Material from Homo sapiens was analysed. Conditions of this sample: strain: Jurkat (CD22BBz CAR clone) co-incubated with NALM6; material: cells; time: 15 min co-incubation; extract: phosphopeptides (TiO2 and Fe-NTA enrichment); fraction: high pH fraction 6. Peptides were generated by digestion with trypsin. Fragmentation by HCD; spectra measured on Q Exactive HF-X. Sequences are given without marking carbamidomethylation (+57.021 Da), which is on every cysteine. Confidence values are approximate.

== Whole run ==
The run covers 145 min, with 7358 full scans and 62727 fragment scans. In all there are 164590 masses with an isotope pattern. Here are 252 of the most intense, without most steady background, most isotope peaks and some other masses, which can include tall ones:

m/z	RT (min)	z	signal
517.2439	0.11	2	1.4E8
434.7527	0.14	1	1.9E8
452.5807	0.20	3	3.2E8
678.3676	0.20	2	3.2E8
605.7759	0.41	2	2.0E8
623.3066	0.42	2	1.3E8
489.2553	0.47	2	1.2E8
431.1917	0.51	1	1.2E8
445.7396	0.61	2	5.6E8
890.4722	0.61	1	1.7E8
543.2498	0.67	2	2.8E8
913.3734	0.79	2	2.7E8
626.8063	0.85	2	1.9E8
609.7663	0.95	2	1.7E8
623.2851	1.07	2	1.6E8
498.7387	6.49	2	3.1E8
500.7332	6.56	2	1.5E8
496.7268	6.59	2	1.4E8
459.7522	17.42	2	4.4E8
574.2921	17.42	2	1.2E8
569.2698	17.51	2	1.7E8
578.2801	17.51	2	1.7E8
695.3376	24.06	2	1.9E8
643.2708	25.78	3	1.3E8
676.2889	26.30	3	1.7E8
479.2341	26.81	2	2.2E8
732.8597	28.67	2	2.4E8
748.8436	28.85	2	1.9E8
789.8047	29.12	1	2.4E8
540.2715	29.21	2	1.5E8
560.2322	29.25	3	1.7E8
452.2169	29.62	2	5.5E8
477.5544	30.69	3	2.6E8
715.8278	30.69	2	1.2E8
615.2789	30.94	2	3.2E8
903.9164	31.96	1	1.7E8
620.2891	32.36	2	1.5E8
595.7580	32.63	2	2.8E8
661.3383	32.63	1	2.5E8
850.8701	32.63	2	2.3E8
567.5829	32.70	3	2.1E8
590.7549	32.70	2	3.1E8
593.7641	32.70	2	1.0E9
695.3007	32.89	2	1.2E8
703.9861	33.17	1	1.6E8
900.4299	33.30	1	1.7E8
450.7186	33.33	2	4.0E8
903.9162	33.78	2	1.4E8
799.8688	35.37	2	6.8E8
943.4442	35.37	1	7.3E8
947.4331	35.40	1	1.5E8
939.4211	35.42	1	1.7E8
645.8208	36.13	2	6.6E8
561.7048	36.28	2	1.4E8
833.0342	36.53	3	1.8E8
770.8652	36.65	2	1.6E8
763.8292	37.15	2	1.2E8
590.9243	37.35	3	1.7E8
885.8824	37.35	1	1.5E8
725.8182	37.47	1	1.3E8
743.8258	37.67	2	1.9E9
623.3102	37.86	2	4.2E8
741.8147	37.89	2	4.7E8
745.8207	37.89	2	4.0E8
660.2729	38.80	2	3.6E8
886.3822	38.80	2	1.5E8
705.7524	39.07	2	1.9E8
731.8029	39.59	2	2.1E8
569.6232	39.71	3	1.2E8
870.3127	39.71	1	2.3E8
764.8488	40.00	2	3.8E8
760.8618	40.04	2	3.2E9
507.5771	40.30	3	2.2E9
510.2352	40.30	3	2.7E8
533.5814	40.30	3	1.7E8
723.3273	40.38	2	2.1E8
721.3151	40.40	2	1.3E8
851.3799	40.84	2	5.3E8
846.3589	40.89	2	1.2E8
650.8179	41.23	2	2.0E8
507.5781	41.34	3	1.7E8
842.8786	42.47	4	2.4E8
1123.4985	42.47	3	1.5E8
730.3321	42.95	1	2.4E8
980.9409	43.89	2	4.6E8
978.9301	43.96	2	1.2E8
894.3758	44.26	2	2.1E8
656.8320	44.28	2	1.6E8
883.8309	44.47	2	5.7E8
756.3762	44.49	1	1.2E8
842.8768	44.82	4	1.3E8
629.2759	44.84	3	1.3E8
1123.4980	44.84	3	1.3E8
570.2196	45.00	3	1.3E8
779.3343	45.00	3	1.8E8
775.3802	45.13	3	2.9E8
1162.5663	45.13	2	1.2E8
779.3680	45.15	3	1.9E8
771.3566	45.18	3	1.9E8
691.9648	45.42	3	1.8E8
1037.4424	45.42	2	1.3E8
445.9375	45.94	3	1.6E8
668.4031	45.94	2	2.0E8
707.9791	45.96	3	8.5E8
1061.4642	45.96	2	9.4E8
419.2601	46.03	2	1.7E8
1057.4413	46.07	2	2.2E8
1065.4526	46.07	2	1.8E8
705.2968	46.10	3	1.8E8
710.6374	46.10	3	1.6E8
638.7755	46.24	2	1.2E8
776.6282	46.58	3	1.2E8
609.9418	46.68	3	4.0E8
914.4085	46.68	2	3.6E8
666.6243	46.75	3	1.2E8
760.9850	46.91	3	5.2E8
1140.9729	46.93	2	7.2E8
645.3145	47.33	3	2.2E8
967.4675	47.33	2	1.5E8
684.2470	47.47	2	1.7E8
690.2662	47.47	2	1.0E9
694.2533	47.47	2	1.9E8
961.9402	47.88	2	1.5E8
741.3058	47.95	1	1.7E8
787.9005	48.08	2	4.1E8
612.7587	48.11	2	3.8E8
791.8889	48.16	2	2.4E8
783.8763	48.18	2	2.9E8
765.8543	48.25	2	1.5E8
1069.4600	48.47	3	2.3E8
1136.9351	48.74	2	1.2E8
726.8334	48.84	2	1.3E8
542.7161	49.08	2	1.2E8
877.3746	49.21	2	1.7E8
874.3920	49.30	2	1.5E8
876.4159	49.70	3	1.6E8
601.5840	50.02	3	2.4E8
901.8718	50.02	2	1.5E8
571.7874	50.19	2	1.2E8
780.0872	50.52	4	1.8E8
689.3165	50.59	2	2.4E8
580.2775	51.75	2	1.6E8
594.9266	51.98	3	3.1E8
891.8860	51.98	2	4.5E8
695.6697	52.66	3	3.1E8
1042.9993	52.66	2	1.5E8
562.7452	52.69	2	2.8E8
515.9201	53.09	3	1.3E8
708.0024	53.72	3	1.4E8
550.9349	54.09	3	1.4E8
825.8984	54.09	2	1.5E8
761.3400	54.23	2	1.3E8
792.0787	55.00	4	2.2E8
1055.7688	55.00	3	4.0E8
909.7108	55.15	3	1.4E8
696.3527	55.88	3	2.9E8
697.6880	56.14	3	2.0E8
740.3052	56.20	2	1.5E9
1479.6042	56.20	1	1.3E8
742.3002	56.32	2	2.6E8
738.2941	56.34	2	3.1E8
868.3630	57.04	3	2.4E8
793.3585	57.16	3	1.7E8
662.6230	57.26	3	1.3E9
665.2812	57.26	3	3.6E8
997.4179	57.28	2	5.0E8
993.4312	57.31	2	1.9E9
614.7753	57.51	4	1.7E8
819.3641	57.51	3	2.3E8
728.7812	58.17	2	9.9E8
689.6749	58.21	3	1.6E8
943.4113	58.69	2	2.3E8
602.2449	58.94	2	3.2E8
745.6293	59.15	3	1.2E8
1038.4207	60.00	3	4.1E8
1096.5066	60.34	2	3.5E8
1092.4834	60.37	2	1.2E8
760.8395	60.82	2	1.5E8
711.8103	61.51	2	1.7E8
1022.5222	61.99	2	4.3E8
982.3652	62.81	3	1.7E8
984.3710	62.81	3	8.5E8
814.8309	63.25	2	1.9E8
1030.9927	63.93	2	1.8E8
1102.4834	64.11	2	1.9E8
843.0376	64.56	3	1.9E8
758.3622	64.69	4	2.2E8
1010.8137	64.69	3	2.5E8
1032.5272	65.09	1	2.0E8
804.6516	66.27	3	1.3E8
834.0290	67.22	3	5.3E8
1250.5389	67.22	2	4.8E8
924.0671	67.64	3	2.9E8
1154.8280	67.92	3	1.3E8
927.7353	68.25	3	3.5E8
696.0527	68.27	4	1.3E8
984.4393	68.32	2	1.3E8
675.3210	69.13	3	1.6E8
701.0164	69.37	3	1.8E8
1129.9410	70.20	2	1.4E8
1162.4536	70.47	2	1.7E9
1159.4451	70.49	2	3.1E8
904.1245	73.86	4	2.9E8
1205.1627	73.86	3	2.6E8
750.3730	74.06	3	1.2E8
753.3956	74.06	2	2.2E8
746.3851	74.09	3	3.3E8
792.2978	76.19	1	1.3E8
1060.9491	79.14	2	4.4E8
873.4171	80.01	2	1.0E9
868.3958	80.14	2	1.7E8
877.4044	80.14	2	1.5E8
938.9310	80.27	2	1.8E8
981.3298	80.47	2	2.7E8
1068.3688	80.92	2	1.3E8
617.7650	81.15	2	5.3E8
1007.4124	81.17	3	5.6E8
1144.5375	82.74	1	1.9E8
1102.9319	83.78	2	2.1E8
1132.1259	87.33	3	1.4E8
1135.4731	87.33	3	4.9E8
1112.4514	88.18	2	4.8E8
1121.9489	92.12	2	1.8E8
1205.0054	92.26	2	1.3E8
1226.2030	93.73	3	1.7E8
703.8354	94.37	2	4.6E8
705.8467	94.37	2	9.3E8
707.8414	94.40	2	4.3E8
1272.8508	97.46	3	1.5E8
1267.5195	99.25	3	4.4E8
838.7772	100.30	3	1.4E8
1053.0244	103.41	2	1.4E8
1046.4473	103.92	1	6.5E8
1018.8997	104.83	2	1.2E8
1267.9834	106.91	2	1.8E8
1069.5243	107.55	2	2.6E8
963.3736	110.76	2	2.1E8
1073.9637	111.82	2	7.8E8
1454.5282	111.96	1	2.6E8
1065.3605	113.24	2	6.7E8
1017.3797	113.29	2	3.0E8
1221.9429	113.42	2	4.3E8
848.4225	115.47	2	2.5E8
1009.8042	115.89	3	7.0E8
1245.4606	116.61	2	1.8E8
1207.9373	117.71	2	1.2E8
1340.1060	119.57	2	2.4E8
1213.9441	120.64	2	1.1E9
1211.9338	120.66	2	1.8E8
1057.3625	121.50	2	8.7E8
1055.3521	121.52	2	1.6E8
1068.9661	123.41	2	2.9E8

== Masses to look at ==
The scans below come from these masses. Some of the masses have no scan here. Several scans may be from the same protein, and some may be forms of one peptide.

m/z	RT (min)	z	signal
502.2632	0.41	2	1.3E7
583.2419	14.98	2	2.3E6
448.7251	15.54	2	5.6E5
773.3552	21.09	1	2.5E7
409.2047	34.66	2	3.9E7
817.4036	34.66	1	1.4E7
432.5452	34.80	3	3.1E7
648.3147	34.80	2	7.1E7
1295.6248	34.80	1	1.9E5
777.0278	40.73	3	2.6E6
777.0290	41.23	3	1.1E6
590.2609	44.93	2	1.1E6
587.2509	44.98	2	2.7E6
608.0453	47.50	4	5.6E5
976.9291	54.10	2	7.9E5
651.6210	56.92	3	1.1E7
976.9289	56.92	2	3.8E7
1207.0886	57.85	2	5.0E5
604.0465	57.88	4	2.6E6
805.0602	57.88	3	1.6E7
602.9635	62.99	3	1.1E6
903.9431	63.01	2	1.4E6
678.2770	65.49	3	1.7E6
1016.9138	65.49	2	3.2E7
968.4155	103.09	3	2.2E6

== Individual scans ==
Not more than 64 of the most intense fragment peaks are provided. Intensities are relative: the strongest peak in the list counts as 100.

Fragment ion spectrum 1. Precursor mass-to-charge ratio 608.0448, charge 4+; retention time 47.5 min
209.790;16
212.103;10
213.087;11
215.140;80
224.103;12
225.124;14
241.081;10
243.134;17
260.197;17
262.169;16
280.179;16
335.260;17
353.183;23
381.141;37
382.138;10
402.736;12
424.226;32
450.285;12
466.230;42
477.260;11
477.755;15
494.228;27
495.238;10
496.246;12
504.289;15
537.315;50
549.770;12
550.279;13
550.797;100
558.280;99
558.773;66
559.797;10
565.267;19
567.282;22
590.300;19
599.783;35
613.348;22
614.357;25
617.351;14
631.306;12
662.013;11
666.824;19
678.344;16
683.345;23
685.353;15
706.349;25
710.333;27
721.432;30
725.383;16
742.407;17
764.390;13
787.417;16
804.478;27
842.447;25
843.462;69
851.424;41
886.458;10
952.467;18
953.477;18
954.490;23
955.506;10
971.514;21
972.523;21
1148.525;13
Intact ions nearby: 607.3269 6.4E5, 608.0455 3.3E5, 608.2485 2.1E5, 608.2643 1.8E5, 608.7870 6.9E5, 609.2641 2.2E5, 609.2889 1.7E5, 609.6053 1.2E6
Fragment annotation:
y2	280.179
y4	496.246
y7	886.458
y9	1148.525
y10++	631.306
y11++	666.824
y12++	710.333
y18+++	683.345
b2	215.140
b3	382.138
y2-H2O	262.169
y12-CH4SO++	678.344
Candidate peptides:
* TLS[Phospho]PGK[Label:2H(4)]ENVSALDM[Oxidation]EK[Label:2H(4)]ESEEK[Label:2H(4)] 85%
Protein: Pinin (PNN, Q9H307)

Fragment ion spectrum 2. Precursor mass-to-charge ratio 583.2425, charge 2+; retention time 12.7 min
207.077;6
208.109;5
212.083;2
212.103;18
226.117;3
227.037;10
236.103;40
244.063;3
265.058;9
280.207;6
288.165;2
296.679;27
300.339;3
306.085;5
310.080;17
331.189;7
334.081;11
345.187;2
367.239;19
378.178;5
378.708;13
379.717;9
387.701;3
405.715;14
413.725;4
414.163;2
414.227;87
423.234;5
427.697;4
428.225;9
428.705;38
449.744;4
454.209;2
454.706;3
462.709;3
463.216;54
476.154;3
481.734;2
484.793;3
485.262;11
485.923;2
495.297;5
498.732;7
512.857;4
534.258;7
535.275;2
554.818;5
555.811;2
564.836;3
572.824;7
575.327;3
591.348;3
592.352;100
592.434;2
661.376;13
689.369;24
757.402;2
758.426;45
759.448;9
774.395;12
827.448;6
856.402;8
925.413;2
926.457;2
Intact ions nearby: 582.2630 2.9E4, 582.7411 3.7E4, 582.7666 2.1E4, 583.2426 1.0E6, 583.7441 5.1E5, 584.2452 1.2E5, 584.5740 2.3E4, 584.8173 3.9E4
Fragment annotation:
y2	280.207
y3	367.239
y4	495.297
y5	592.352
y5++	296.679
y7	856.402
y7++	428.705
b3	310.080
y5-NH3	575.327
y5-NH3++	288.165
y6-H3PO4	661.376
y6-H3PO4++	331.189
y7-H3PO4	758.426
y7-H3PO4++	379.717
y8-H3PO4++	463.216
y9-H3PO4++	498.732
b3-H3PO4	212.103
b5-H3PO4	476.154
precursor-H3PO4++	534.258
internal PQ	226.117
internal S[Phospho]P	265.058
Candidate peptides:
* AAS[Phospho]PS[Phospho]PQSVR[Label:13C(6)] 99%
Protein: Serine/arginine repetitive matrix protein 1 (SRRM1, Q8IYB3)

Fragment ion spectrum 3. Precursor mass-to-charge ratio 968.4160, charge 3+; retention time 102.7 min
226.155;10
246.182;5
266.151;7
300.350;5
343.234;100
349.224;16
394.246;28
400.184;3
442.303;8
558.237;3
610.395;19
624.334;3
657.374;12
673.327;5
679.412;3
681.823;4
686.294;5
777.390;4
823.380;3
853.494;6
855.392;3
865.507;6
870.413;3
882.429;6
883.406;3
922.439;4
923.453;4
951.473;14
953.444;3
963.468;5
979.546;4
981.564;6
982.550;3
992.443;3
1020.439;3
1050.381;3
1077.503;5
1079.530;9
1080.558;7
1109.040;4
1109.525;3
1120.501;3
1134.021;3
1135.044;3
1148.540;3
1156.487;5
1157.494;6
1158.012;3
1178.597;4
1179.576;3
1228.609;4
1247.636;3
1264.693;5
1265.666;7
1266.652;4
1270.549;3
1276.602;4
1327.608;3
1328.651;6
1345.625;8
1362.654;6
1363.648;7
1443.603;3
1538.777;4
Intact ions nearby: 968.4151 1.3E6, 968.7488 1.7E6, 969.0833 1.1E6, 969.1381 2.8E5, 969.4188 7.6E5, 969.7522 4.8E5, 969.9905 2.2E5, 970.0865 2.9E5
Fragment annotation:
y2	246.182
y3	343.234
y4	442.303
y6	610.395
y7	777.390
y8	963.468
y9	1077.503
y12	1362.654
y12++	681.823
b2	226.155
b4	394.246
b9	951.473
b10	1079.530
y7-H3PO4	679.412
y9-H3PO4	979.546
y12-NH3	1345.625
b7-H3PO4	657.374
b9-H3PO4	853.494
b10-H3PO4	981.564
b11-H3PO4	1148.540
b12-H3PO4	1276.602
b13-H3PO4	1443.603
internal PPA	266.151
internal PSTN	400.184
internal PPS[Phospho]PV	558.237
internal PPS[Phospho]PVQ	686.294
y12 isotope	1363.648
Candidate peptides:
* KPPAPPS[Phospho]PVQS[Phospho]QS[Phospho]PSTNWS[Phospho]PAVPVK 90%
Protein: Serine/arginine repetitive matrix protein 1 (SRRM1, Q8IYB3)

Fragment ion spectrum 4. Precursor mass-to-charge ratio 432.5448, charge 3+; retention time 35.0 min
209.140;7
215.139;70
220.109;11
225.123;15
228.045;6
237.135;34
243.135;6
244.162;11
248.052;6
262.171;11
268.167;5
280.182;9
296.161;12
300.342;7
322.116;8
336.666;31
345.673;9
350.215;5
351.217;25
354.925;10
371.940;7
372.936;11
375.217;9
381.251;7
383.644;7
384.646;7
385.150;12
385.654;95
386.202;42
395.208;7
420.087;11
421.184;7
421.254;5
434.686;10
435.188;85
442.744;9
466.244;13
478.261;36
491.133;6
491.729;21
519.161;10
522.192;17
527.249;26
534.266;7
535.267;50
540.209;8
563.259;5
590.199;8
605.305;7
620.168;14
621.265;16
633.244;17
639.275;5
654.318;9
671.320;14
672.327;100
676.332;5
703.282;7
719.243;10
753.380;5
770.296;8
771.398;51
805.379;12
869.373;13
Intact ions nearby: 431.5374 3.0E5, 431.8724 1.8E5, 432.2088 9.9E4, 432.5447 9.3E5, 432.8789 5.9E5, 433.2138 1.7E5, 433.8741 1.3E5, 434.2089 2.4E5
Fragment annotation:
y2	280.182
y3	351.217
y4	466.244
y5	633.244
y6	770.296
y6++	385.654
y7	869.373
y7++	435.188
y8++	491.729
y9++	527.249
b2	243.135
y2-H2O	262.171
y5-H3PO4	535.267
y6-H3PO4	672.327
y6-H3PO4++	336.666
y7-H3PO4	771.398
y7-H3PO4++	386.202
y8-H3PO4++	442.744
y9-H3PO4++	478.261
b2-H2O	225.123
b3-H2O	296.161
a2	215.139
internal VH-CO	209.140
internal VH	237.135
internal AIVH	421.254
internal VHS[Phospho]D	519.161
Candidate peptides:
* EIAIVHS[Phospho]DAEK[Label:2H(4)] 99%
Protein: Pinin (PNN, Q9H307)

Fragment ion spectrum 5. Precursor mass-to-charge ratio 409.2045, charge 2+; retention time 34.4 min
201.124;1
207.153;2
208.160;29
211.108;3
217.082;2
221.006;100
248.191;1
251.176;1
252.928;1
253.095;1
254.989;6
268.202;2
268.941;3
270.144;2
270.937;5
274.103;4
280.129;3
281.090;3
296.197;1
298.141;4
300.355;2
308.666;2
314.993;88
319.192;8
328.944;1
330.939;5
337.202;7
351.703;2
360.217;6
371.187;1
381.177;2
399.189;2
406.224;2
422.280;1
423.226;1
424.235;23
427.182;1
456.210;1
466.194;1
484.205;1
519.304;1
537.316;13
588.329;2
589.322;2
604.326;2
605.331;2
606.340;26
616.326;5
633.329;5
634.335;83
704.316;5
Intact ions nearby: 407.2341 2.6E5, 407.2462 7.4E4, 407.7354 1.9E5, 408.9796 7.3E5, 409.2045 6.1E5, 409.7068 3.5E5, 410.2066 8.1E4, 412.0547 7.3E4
Fragment annotation:
y2	208.160
y3	337.202
y4	424.235
y5	537.316
y6	704.316
b2	281.090
y3-H2O	319.192
y4-H2O	406.224
y5-H2O	519.304
y6-H3PO4	606.340
b3-H3PO4	296.197
a2	253.095
precursor-H3PO4++	360.217
internal SEG	274.103
Candidate peptides:
* LS[Phospho]LSEGK[Label:2H(4)] 99%
Protein: Cytokine-like nuclear factor N-PAC (GLYR1, Q49A26)

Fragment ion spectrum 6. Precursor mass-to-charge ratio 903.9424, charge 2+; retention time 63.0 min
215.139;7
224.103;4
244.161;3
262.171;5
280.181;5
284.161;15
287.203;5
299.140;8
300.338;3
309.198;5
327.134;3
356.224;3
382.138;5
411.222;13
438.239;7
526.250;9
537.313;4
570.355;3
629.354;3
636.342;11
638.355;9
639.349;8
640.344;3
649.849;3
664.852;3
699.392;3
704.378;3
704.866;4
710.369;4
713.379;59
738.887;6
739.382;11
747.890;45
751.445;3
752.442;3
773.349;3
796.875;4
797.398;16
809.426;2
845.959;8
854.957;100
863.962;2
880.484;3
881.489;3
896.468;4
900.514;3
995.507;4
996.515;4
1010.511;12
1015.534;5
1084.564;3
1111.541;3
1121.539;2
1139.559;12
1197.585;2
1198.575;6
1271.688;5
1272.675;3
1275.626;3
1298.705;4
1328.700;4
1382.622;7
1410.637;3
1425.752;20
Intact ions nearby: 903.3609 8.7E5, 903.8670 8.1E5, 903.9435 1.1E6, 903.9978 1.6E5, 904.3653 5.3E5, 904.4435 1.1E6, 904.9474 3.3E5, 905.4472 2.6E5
Against scan 1, this peptide measures about 622.28 Da lighter. The peaks in common include scan 1's b2, b3 and y2. Shifted by that mass: that scan's y9 to 526.250 (y4 here).
Fragment annotation:
y2	280.181
y3	411.222
y4	526.250
y6	710.369
y7	797.398
y8	896.468
y9	1010.511
y10	1139.559
y11	1271.688
y11++	636.342
y12	1328.700
y12++	664.852
y13	1425.752
y13++	713.379
y14++	796.875
b2	215.139
b3	382.138
y2-H2O	262.171
y10-H2O	1121.539
y13-H2O++	704.378
y13-NH3++	704.866
y14-H3PO4++	747.890
b3-H3PO4	284.161
b5-H3PO4	438.239
b6-H3PO4	570.355
b7-H3PO4	699.392
b13-H3PO4++	649.849
precursor-H3PO4++	854.957
internal PGK[Label:2H(4)]	287.203
internal PGK[Label:2H(4)]ENV	629.354
Candidate peptides:
* TLS[Phospho]PGK[Label:2H(4)]ENVSALDMEK[Label:2H(4)] 99%
Protein: Pinin (PNN, Q9H307)

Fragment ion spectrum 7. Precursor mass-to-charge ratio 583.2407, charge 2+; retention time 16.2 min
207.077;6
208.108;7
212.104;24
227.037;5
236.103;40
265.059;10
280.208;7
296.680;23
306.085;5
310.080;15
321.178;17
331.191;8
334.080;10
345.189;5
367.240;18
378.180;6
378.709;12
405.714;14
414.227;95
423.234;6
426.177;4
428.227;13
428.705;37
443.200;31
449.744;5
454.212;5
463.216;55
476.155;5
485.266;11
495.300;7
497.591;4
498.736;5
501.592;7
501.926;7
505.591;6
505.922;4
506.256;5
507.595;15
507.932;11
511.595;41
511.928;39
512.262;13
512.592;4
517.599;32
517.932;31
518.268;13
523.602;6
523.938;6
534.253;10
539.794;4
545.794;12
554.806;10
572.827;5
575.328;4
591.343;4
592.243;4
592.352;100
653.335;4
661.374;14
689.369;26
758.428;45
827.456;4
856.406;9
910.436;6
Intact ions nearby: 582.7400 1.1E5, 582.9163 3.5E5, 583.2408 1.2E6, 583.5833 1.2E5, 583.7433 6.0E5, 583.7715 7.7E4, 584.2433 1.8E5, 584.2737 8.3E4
The same precursor as scan 2, but 3 min later. Shared peaks include that scan's b3, y2, y3, y4, y5, y5++, y7 and y7++.
Fragment annotation:
y2	280.208
y3	367.240
y4	495.300
y5	592.352
y5++	296.680
y7	856.406
y7++	428.705
b3	310.080
y5-NH3	575.328
y6-H3PO4	661.374
y6-H3PO4++	331.191
y7-H3PO4	758.428
y8-H3PO4++	463.216
y9-H3PO4++	498.736
b3-H3PO4	212.104
b5-H3PO4	476.155
precursor-H3PO4++	534.253
Candidate peptides:
* AAS[Phospho]PS[Phospho]PQSVR[Label:13C(6)] 99%
Protein: Serine/arginine repetitive matrix protein 1 (SRRM1, Q8IYB3)

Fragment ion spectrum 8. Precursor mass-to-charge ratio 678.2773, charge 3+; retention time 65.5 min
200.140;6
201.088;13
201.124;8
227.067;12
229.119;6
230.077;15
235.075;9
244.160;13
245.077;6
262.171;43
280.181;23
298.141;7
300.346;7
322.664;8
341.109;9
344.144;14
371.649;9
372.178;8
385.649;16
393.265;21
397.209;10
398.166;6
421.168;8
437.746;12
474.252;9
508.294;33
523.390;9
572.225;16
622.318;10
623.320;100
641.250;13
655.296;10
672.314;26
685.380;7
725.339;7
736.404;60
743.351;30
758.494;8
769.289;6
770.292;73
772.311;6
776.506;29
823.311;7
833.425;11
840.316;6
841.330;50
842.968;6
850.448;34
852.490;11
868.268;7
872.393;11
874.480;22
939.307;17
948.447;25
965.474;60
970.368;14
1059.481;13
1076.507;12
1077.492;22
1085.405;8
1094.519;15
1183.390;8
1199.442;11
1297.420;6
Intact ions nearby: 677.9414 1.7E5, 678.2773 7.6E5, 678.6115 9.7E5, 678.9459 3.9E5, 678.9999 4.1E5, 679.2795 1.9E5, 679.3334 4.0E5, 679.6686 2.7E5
Fragment annotation:
y2	280.181
y3	393.265
y4	508.294
y5	623.320
y6	736.404
y7	850.448
y8	965.474
y9	1094.519
b2	262.171
b4	572.225
b6	868.268
b7	939.307
b10	1297.420
y7-NH3	833.425
y8-NH3	948.447
y9-H2O	1076.507
y9-NH3	1077.492
b2-H2O	244.160
b4-H3PO4	474.252
b5-H3PO4	641.250
b6-H3PO4	770.292
b6-H3PO4++	385.649
b7-H3PO4	841.330
b7-H3PO4++	421.168
b8-H3PO4	970.368
b9-H3PO4	1085.405
b10-H3PO4	1199.442
internal EA	201.088
internal LD-CO	201.124
internal ED-H2O	227.067
internal LD	229.119
internal DN	230.077
internal ED	245.077
internal LDD	344.144
Candidate peptides:
* K[Label:2H(4)]ET[Phospho]ES[Phospho]EAEDNLDDLEK[Label:2H(4)] 99%
Protein: Serine/arginine repetitive matrix protein 1 (SRRM1, Q8IYB3)

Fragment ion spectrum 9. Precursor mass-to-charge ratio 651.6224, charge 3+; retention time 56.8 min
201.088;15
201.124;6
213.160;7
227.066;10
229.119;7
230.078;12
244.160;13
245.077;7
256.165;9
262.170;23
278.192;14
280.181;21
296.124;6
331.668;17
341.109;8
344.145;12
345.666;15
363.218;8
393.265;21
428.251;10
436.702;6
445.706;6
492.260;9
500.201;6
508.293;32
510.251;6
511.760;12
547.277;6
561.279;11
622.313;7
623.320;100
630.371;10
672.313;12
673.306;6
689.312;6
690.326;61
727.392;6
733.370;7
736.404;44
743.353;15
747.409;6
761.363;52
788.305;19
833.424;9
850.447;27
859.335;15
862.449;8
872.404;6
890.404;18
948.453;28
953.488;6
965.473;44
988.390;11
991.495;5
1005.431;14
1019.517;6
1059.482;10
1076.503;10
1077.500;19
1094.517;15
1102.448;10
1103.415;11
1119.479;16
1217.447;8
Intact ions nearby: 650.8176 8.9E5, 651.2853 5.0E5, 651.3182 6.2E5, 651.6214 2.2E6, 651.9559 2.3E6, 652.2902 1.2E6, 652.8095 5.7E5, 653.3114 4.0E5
Compared with scan 8, the neutral mass is about 79.96 Da lighter. Shared peaks include scan 8's y2, y3, y4, y5, y6, y7, y8 and y9. Shifted by that mass: that scan's b4 to 492.260, b6 to 788.305, b7 to 859.335, b10 to 1217.447.
Fragment annotation:
y2	280.181
y3	393.265
y4	508.293
y5	623.320
y6	736.404
y7	850.447
y8	965.473
y9	1094.517
b2	262.170
b3	363.218
b4	492.260
b6	788.305
b7	859.335
b8	988.390
b9	1103.415
b10	1217.447
y7-NH3	833.424
y8-NH3	948.453
y9-H2O	1076.503
y9-NH3	1077.500
b2-H2O	244.160
b5-H3PO4	561.279
b6-H3PO4	690.326
b6-H3PO4++	345.666
b7-H3PO4	761.363
b8-H3PO4	890.404
b8-H3PO4++	445.706
b9-H3PO4	1005.431
b10-H3PO4	1119.479
internal EA	201.088
internal LD-CO	201.124
internal ED-H2O	227.066
internal LD	229.119
internal DN	230.078
internal ED	245.077
internal LDD	344.145
Candidate peptides:
* K[Label:2H(4)]ETES[Phospho]EAEDNLDDLEK[Label:2H(4)] 98%
Protein: Serine/arginine repetitive matrix protein 1 (SRRM1, Q8IYB3)

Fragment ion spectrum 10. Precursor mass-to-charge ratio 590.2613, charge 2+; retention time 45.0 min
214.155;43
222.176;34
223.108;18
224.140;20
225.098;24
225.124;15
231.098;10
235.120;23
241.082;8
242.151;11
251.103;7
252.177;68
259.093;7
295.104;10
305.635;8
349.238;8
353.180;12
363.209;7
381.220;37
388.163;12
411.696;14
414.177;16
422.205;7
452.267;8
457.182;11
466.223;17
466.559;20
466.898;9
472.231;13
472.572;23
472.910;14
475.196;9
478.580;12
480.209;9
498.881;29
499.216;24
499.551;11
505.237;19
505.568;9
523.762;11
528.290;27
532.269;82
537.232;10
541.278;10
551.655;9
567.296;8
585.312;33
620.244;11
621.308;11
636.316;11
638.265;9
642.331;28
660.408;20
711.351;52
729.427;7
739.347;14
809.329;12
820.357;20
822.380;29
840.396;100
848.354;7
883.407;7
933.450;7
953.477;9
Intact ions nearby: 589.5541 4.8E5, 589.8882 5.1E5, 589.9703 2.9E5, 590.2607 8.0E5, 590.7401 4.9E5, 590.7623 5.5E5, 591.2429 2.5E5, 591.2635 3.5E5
Fragment annotation:
y2	252.177
y3	381.220
y4	528.290
y5	585.312
y6	642.331
y7	809.329
b2	242.151
y3-H2O	363.209
y5-H2O	567.296
y7-H3PO4	711.351
y8-H3PO4	840.396
y9-H3PO4	953.477
b2-H2O	224.140
b2-NH3	225.124
b3-H2O	353.180
a2	214.155
precursor-H3PO4++	541.278
Candidate peptides:
* QLES[Phospho]GGFEAR[Label:13C(6)] 99%
Protein: Exocyst complex component 8 (EXOC8, Q8IYI6)

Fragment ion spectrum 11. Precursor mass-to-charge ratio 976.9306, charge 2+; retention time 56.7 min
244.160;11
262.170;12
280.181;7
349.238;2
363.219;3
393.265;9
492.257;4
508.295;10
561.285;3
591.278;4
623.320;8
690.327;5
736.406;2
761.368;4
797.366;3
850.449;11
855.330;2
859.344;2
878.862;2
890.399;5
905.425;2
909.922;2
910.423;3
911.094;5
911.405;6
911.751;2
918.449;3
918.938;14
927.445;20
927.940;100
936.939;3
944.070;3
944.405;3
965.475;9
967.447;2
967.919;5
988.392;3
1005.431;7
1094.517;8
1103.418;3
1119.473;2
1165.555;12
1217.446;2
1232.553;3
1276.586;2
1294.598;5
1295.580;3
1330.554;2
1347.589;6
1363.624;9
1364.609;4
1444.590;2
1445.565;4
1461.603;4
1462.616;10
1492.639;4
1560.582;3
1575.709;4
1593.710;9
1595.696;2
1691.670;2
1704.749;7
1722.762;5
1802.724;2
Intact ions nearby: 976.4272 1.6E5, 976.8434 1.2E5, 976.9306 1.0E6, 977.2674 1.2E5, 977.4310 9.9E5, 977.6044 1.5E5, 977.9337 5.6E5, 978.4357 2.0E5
The same neutral mass as scan 9, at another charge and at about the same time. Shared peaks include scan 9's y2, y3, y4, y5, y6, y7, y8 and y9.
Fragment annotation:
y2	280.181
y3	393.265
y4	508.295
y5	623.320
y6	736.406
y7	850.449
y8	965.475
y9	1094.517
y10	1165.555
y11	1294.598
y12	1461.603
y14	1691.670
b2	262.170
b3	363.219
b4	492.257
b7	859.344
b8	988.392
b9	1103.418
b10	1217.446
b11	1330.554
b12	1445.565
b13	1560.582
b15	1802.724
y11-H2O	1276.586
y12-H3PO4	1363.624
y12-NH3	1444.590
y14-H3PO4	1593.710
y14-H3PO4++	797.366
y15-H3PO4	1722.762
b2-H2O	244.160
b5-H3PO4	561.285
b6-H3PO4	690.327
b7-H3PO4	761.368
b8-H3PO4	890.399
b9-H3PO4	1005.431
b10-H3PO4	1119.473
b11-H3PO4	1232.553
b12-H3PO4	1347.589
b13-H3PO4	1462.616
b14-H3PO4	1575.709
b15-H3PO4	1704.749
precursor-H3PO4++	927.940
precursor-H2O++	967.919
Candidate peptides:
* K[Label:2H(4)]ETES[Phospho]EAEDNLDDLEK[Label:2H(4)] 99%
Protein: Serine/arginine repetitive matrix protein 1 (SRRM1, Q8IYB3)

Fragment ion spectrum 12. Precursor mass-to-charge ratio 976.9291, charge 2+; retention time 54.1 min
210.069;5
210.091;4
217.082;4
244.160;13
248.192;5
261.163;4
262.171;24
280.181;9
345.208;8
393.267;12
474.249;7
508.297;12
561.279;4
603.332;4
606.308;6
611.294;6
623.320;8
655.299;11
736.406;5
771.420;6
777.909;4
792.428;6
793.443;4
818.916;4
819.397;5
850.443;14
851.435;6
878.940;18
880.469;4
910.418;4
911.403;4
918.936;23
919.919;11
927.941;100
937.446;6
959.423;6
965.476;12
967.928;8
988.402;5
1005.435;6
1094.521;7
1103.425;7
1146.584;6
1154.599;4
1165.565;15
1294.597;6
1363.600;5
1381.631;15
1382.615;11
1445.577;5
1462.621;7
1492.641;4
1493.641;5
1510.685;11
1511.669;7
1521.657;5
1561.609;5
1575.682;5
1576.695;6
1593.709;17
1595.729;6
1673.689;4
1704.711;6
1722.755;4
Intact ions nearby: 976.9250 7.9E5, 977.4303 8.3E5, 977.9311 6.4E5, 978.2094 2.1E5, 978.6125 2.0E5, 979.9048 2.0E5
Same neutral mass as scan 9, at another charge, but 3 min earlier. A modification may sit on another residue here, which would move the fragments between the two sites. Recurring here: scan 9's y2, y3, y4, y5, y6, y7, y8 and y9.
Fragment annotation:
y2	280.181
y3	393.267
y4	508.297
y5	623.320
y6	736.406
y7	850.443
y8	965.476
y9	1094.521
y10	1165.565
y11	1294.597
y12	1381.631
y13	1510.685
b2	262.171
b8	988.402
b9	1103.425
b12	1445.577
b14	1673.689
y12-H2O	1363.600
y13-H2O	1492.641
y13-NH3	1493.641
y14-H3PO4	1593.709
y15-H3PO4	1722.755
b2-H2O	244.160
b3-H3PO4	345.208
b4-H3PO4	474.249
b5-H3PO4	561.279
b9-H3PO4	1005.435
b13-H3PO4	1462.621
b14-H3PO4	1575.682
precursor-H3PO4++	927.941
precursor-H2O++	967.928
internal ES	217.082
b14-H3PO4 isotope	1576.695
Candidate peptides:
* K[Label:2H(4)]ET[Phospho]ESEAEDNLDDLEK[Label:2H(4)] 98%
Protein: Serine/arginine repetitive matrix protein 1 (SRRM1, Q8IYB3)

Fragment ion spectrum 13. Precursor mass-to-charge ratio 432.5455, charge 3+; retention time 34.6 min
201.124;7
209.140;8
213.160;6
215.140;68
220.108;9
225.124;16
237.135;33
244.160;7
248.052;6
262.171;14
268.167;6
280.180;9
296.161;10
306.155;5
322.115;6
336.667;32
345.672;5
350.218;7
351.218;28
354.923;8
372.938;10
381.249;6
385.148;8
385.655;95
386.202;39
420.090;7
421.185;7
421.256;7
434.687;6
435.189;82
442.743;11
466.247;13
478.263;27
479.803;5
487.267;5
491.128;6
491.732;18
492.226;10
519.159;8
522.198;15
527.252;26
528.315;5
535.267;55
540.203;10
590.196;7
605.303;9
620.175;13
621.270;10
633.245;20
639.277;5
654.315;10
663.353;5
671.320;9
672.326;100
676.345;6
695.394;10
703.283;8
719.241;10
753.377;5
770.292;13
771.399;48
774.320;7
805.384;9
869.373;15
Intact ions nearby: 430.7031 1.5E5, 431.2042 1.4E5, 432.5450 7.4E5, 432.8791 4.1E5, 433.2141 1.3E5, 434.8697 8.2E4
Same precursor as scan 4 and at about the same time. Shared peaks include that scan's y3, y4, y5, y6++, y7, y7++, y8++ and y9++.
Fragment annotation:
y2	280.180
y3	351.218
y4	466.247
y5	633.245
y6++	385.655
y7	869.373
y7++	435.189
y8++	491.732
y9++	527.252
y2-H2O	262.171
y5-H3PO4	535.267
y6-H3PO4	672.326
y6-H3PO4++	336.667
y7-H3PO4	771.399
y7-H3PO4++	386.202
y8-H3PO4++	442.743
y9-H3PO4++	478.263
b2-H2O	225.124
b3-H2O	296.161
a2	215.140
internal VH-CO	209.140
internal IV	213.160
internal VH	237.135
internal IVH	350.218
internal HS[Phospho]D	420.090
internal AIVH	421.256
internal HS[Phospho]DA	491.128
internal VHS[Phospho]D	519.159
Candidate peptides:
* EIAIVHS[Phospho]DAEK[Label:2H(4)] 99%
Protein: Pinin (PNN, Q9H307)

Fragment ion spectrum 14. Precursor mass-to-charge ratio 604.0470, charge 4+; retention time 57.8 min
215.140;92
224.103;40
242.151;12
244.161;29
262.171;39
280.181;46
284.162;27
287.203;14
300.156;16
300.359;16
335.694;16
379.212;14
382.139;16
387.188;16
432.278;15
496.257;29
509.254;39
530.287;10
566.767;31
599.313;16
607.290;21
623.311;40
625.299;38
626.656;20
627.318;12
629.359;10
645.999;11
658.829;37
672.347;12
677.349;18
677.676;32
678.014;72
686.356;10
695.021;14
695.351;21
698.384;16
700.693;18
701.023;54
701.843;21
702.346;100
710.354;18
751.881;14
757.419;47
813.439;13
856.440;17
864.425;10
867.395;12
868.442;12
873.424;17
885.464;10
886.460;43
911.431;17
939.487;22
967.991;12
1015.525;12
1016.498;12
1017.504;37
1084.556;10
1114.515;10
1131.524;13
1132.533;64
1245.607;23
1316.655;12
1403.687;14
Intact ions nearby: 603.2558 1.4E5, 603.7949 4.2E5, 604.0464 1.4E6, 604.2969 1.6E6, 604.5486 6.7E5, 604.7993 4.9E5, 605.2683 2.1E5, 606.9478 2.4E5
Relative to scan 1, the neutral mass is about 15.99 Da lighter. Recurring here: that scan's b2, b3, y2, y4 and y7. Shifted by that mass, divided by the ion's charge: scan 1's y9 to 1132.533, y10++ to 623.311, y11++ to 658.829, y12++ to 702.346, y18+++ to 678.014.
Fragment annotation:
y2	280.181
y4	496.257
y5	625.299
y6	757.419
y6++	379.212
y7	886.460
y8	1017.504
y8++	509.254
y9	1132.533
y9++	566.767
y10	1245.607
y10++	623.311
y11	1316.655
y11++	658.829
y12	1403.687
y12++	702.346
y13++	751.881
y15++	873.424
y16++	939.487
y16+++	626.656
y17++	967.991
y18+++	678.014
b2	215.140
b3	382.139
b8	911.431
y2-H2O	262.171
y5-H2O	607.290
y7-H2O	868.442
y9-H2O	1114.515
y15-H2O++	864.425
b3-H3PO4	284.162
b8-H3PO4	813.439
internal PGK[Label:2H(4)]	287.203
internal ALD	300.156
internal SALD	387.188
internal PGK[Label:2H(4)]EN	530.287
internal PGK[Label:2H(4)]ENV	629.359
Candidate peptides:
* TLS[Phospho]PGK[Label:2H(4)]ENVSALDMEK[Label:2H(4)]ESEEK[Label:2H(4)] 99%
Protein: Pinin (PNN, Q9H307)

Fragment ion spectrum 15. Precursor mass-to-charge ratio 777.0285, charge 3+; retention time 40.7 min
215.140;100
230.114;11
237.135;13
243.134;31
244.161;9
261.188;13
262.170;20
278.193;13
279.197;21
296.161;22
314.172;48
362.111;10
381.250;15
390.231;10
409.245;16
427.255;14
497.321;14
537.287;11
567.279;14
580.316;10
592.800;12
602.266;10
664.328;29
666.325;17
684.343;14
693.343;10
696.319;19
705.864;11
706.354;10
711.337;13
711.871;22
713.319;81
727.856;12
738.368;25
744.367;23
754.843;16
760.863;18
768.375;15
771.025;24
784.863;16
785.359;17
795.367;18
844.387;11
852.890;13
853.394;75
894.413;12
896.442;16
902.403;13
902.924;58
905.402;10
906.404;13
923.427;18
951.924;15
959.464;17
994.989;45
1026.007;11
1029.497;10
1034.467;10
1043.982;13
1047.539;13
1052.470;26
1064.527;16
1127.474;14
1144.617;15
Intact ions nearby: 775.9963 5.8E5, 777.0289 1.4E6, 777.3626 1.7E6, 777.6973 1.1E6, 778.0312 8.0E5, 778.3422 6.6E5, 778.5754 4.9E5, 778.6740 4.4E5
Relative to scan 4, this peptide measures about 1033.45 Da heavier. Recurring here: scan 4's b2. Moved by the same mass, divided by the ion's charge: that scan's y7++ to 951.924 (y15++ here), y9++ to 1043.982 (y17++ here).
Fragment annotation:
y2	279.197
y4	537.287
y5	666.325
y6	795.367
y7	923.427
y8	1052.470
y9++	592.800
y15++	951.924
y17++	1043.982
y17+++	696.319
b2	243.134
b3	314.172
b4	427.255
y2-H2O	261.188
y2-NH3	262.170
y3-H2O	390.231
y7-NH3	906.404
y8-H2O	1034.467
y13-H3PO4++	784.863
y14-H3PO4++	853.394
y15-H3PO4++	902.924
y16-H3PO4++	959.464
y17-H3PO4++	994.989
b3-H2O	296.161
b4-H2O	409.245
b10-H2O	1127.474
a2	215.140
precursor-H3PO4+++	744.367
precursor-H2O+++	771.025
internal VH	237.135
y13-H3PO4++ isotope	785.359
Candidate peptides:
* EIAIVHS[Phospho]DAEK[Label:2H(4)]EQEEEEQK[Label:2H(4)] 99%
Protein: Pinin (PNN, Q9H307)

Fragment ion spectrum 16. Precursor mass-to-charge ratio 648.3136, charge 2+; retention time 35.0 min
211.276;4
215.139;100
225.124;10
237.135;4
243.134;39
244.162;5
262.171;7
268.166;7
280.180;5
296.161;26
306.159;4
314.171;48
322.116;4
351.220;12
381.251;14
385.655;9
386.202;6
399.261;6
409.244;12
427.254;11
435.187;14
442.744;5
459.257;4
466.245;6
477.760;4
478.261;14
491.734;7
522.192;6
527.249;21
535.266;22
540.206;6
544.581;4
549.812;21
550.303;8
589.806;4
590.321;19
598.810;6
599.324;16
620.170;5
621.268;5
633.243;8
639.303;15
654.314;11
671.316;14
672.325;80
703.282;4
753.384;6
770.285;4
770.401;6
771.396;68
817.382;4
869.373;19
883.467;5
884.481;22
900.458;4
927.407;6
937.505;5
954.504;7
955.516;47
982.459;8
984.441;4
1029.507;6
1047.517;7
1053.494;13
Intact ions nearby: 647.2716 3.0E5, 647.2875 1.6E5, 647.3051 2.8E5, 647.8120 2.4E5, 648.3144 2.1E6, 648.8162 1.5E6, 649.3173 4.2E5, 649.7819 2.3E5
Same neutral mass as scan 4, in a different charge state and at about the same time. Recurring here: that scan's y3, y4, y5, y6++, y7, y7++, y8++ and y9++.
Fragment annotation:
y2	280.180
y3	351.220
y4	466.245
y5	633.243
y6++	385.655
y7	869.373
y7++	435.187
y8	982.459
y8++	491.734
y9	1053.494
y9++	527.249
b2	243.134
b3	314.171
b4	427.254
y2-H2O	262.171
y5-H3PO4	535.266
y6-H3PO4	672.325
y7-H3PO4	771.396
y7-H3PO4++	386.202
y8-H3PO4	884.481
y8-H3PO4++	442.744
y9-H3PO4	955.516
y9-H3PO4++	478.261
b2-H2O	225.124
b3-H2O	296.161
b4-H2O	409.244
b8-H2O	927.407
b10-H3PO4	1047.517
a2	215.139
a4	399.261
precursor-H3PO4++	599.324
precursor-H2O++	639.303
internal VH	237.135
Candidate peptides:
* EIAIVHS[Phospho]DAEK[Label:2H(4)] 99%
Protein: Pinin (PNN, Q9H307)

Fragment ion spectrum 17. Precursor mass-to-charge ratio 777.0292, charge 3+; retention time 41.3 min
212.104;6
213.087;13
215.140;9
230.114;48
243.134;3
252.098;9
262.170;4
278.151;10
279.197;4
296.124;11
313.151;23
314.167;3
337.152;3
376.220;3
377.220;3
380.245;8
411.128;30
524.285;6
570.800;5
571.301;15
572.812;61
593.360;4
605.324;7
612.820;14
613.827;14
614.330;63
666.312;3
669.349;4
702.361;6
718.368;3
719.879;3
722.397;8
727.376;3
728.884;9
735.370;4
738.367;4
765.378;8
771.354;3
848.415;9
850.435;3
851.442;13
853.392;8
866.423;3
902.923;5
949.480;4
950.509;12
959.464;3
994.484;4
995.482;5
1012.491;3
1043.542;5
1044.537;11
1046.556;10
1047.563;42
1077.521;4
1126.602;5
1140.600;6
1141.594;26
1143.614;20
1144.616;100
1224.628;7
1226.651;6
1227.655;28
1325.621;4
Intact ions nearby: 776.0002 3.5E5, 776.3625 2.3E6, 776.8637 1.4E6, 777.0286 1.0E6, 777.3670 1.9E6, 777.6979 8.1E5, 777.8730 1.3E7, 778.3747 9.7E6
Same precursor as scan 15. The peaks in common include that scan's b2, b3, y2 and y5.
Fragment annotation:
y2	279.197
y5	666.312
b2	243.134
b3	314.167
y2-NH3	262.170
y14-H3PO4++	853.392
y15-H3PO4++	902.923
y16-H3PO4++	959.464
a2	215.140
precursor-NH3+++	771.354
Candidate peptides:
* EIAIVHS[Phospho]DAEK[Label:2H(4)]EQEEEEQK[Label:2H(4)] 55%
Protein: Pinin (PNN, Q9H307), if the peptide is right

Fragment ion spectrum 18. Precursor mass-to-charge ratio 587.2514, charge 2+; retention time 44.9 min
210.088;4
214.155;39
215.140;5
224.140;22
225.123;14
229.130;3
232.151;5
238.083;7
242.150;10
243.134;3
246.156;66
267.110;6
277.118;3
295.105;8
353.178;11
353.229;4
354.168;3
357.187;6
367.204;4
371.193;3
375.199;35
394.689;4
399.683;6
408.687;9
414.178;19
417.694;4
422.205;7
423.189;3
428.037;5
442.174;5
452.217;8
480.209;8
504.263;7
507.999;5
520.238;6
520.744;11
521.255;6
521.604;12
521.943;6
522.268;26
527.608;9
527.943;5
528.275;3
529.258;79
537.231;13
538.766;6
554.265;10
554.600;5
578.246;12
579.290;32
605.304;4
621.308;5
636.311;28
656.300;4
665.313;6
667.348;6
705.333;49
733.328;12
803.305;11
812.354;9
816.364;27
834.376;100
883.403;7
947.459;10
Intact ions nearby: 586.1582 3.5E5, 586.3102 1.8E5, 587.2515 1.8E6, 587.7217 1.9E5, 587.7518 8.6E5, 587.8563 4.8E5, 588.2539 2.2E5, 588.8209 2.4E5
Against scan 10, the neutral mass is about 6.02 Da lighter. Recurring here: scan 10's b2. Shifted by that mass: scan 10's y2 to 246.156, y3 to 375.199, y4 to 522.268, y5 to 579.290, y6 to 636.311.
Fragment annotation:
y2	246.156
y3	375.199
y4	522.268
y5	579.290
y6	636.311
y7	803.305
b2	242.150
b3	371.193
y2-NH3	229.130
y3-H2O	357.187
y4-H2O	504.263
y7-H3PO4	705.333
y8-H3PO4	834.376
y8-H3PO4++	417.694
y9-H3PO4	947.459
b2-H2O	224.140
b2-NH3	225.123
b3-NH3	354.168
a2	214.155
precursor-H2O++	578.246
internal LE-CO	215.140
internal LE	243.134
internal FE	277.118
Candidate peptides:
* QLES[Phospho]GGFEAR 99%
Protein: Exocyst complex component 8 (EXOC8, Q8IYI6)

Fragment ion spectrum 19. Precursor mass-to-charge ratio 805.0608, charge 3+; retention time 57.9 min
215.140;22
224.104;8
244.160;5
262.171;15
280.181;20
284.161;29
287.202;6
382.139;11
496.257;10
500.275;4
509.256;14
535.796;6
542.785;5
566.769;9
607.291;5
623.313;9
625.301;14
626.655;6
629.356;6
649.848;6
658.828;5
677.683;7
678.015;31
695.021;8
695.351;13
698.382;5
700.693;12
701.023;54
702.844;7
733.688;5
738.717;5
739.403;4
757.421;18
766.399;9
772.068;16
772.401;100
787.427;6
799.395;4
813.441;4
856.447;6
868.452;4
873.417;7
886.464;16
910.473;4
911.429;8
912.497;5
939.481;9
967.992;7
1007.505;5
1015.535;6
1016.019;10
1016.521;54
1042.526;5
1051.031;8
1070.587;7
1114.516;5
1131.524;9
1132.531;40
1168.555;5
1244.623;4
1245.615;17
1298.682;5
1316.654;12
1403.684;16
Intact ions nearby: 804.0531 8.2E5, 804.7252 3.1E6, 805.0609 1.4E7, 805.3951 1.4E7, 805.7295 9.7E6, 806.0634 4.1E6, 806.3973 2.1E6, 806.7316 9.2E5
The same neutral mass as scan 14, at another charge and at about the same time. Recurring here: scan 14's y10++, y11, y11++, y12, y15++, y16++, y17++ and y18+++.
Fragment annotation:
y2	280.181
y4	496.257
y5	625.301
y6	757.421
y7	886.464
y8++	509.256
y9	1132.531
y9++	566.769
y10	1245.615
y10++	623.313
y11	1316.654
y11++	658.828
y12	1403.684
y15++	873.417
y16++	939.481
y17++	967.992
y18++	1016.521
y18+++	678.015
y19+++	733.688
b2	215.140
b3	382.139
b8	911.429
b11	1168.555
y2-H2O	262.171
y5-H2O	607.291
y6-H2O	739.403
y7-H2O	868.452
y9-H2O	1114.516
y19-H3PO4++	1051.031
b3-H3PO4	284.161
b8-H3PO4	813.441
b10-H3PO4++	500.275
b11-H3PO4	1070.587
b11-H3PO4++	535.796
b13-H3PO4	1298.682
b13-H3PO4++	649.848
b17-H3PO4++	910.473
precursor-H3PO4+++	772.401
internal PGK[Label:2H(4)]	287.202
internal PGK[Label:2H(4)]ENV	629.356
Candidate peptides:
* TLS[Phospho]PGK[Label:2H(4)]ENVSALDMEK[Label:2H(4)]ESEEK[Label:2H(4)] 99%
Protein: Pinin (PNN, Q9H307)

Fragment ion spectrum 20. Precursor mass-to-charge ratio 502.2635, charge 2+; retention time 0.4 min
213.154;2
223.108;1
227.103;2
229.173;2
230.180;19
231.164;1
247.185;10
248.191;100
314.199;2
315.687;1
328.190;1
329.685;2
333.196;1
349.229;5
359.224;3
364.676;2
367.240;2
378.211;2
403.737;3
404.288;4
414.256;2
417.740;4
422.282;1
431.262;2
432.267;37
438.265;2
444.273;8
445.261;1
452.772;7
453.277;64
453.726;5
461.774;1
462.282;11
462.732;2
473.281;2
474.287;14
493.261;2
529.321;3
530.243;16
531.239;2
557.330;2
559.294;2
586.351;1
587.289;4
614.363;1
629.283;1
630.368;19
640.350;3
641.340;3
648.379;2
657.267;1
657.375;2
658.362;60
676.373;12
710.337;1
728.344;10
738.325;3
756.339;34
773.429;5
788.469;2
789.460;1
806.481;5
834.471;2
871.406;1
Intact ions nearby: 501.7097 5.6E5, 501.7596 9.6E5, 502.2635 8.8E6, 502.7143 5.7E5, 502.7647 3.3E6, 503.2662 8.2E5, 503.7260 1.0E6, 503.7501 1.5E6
Fragment annotation:
y2	248.191
y4	474.287
b3	349.229
b4	530.243
b6	756.339
y2-H2O	230.180
y2-NH3	231.164
y3-H2O	359.224
y5-H3PO4	557.330
y7-H3PO4	806.481
b4-H3PO4	432.267
b5-H3PO4	529.321
b6-H3PO4	658.362
b6-H2O	738.325
b6-H3PO4++	329.685
b7-H3PO4++	378.211
a6	728.344
precursor-H3PO4++	453.277
precursor-H2O++	493.261
internal PE	227.103
Candidate peptides:
* VSR[Label:13C(6)]T[Phospho]PEPK[Label:2H(4)] 98%
Protein: Serine/arginine repetitive matrix protein 1 (SRRM1, Q8IYB3)

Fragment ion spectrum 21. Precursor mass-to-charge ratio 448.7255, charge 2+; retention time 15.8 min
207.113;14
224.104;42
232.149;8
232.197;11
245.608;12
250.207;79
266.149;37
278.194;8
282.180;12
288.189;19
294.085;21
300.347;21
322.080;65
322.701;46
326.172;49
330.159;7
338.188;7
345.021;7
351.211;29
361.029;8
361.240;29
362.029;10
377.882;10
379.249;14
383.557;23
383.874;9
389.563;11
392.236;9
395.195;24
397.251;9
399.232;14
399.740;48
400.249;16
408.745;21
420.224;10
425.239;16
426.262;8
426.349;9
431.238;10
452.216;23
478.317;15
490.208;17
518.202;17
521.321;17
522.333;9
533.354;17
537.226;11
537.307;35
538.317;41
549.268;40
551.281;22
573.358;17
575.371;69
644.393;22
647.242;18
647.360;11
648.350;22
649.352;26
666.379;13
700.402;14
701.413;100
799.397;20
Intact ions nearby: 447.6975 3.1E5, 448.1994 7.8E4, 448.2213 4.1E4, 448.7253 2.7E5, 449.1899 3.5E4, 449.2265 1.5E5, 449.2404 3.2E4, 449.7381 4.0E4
Fragment annotation:
y2	250.207
y3	379.249
y4	478.317
y5	575.371
y5++	288.189
y7	799.397
b3	322.080
b5	518.202
b6	647.242
y2-H2O	232.197
y3-H2O	361.240
y6-H3PO4	644.393
y6-H3PO4++	322.701
y7-H3PO4	701.413
y7-H3PO4++	351.211
b3-H3PO4	224.104
b5-H3PO4	420.224
b6-H3PO4	549.268
a3	294.085
a5	490.208
precursor-H3PO4++	399.740
internal PVE	326.172
internal PVEV	425.239
Candidate peptides:
* PGS[Phospho]PVEVK[Label:2H(4)] 99%
Protein: Protein CBFA2T2 (CBFA2T2, O43439)

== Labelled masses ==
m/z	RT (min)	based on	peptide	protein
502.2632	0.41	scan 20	VSR[Label:13C(6)]T[Phospho]PEPK[Label:2H(4)]	SRRM1
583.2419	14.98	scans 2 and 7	AAS[Phospho]PS[Phospho]PQSVR[Label:13C(6)]	SRRM1
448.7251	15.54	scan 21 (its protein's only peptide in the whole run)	PGS[Phospho]PVEVK[Label:2H(4)]	CBFA2T2 (rests on one peptide)
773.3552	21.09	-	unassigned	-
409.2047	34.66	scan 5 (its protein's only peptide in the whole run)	LS[Phospho]LSEGK[Label:2H(4)]	GLYR1 (rests on one peptide)
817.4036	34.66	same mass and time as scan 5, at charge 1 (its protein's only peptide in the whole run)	LS[Phospho]LSEGK[Label:2H(4)]	GLYR1 (rests on one peptide)
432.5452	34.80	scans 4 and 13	EIAIVHS[Phospho]DAEK[Label:2H(4)]	PNN
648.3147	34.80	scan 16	EIAIVHS[Phospho]DAEK[Label:2H(4)]	PNN
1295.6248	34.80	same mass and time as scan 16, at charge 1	EIAIVHS[Phospho]DAEK[Label:2H(4)]	PNN
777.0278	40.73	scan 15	EIAIVHS[Phospho]DAEK[Label:2H(4)]EQEEEEQK[Label:2H(4)]	PNN
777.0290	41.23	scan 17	EIAIVHS[Phospho]DAEK[Label:2H(4)]EQEEEEQK[Label:2H(4)] (uncertain)	PNN, if the peptide is right
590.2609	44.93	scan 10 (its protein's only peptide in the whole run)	QLES[Phospho]GGFEAR[Label:13C(6)]	EXOC8 (rests on one peptide)
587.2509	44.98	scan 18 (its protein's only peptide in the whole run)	QLES[Phospho]GGFEAR	EXOC8 (rests on one peptide)
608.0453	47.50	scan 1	TLS[Phospho]PGK[Label:2H(4)]ENVSALDM[Oxidation]EK[Label:2H(4)]ESEEK[Label:2H(4)]	PNN
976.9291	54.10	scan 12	K[Label:2H(4)]ET[Phospho]ESEAEDNLDDLEK[Label:2H(4)]	SRRM1
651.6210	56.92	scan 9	K[Label:2H(4)]ETES[Phospho]EAEDNLDDLEK[Label:2H(4)]	SRRM1
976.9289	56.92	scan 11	K[Label:2H(4)]ETES[Phospho]EAEDNLDDLEK[Label:2H(4)]	SRRM1
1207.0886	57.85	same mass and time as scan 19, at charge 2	TLS[Phospho]PGK[Label:2H(4)]ENVSALDMEK[Label:2H(4)]ESEEK[Label:2H(4)]	PNN
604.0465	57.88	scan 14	TLS[Phospho]PGK[Label:2H(4)]ENVSALDMEK[Label:2H(4)]ESEEK[Label:2H(4)]	PNN
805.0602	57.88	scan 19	TLS[Phospho]PGK[Label:2H(4)]ENVSALDMEK[Label:2H(4)]ESEEK[Label:2H(4)]	PNN
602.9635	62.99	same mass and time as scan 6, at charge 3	TLS[Phospho]PGK[Label:2H(4)]ENVSALDMEK[Label:2H(4)]	PNN
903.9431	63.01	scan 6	TLS[Phospho]PGK[Label:2H(4)]ENVSALDMEK[Label:2H(4)]	PNN
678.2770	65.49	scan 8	K[Label:2H(4)]ET[Phospho]ES[Phospho]EAEDNLDDLEK[Label:2H(4)]	SRRM1
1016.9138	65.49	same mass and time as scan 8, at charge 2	K[Label:2H(4)]ET[Phospho]ES[Phospho]EAEDNLDDLEK[Label:2H(4)]	SRRM1
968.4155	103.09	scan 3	KPPAPPS[Phospho]PVQS[Phospho]QS[Phospho]PSTNWS[Phospho]PAVPVK	SRRM1

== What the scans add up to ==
- Scans 1, 4, 6, 13, 14, 15, 16 and 19: 4 peptides of Pinin (PNN, Q9H307). These scans cover residues 341-359 and 441-461 of its 717 residues. Scan 17 may belong here too.
- Scans 2, 3, 7, 8, 9, 11, 12 and 20: 4 peptides of Serine/arginine repetitive matrix protein 1 (SRRM1, Q8IYB3). These scans cover residues 724-731, 736-745, 763-787 and 870-885 of its 904 residues.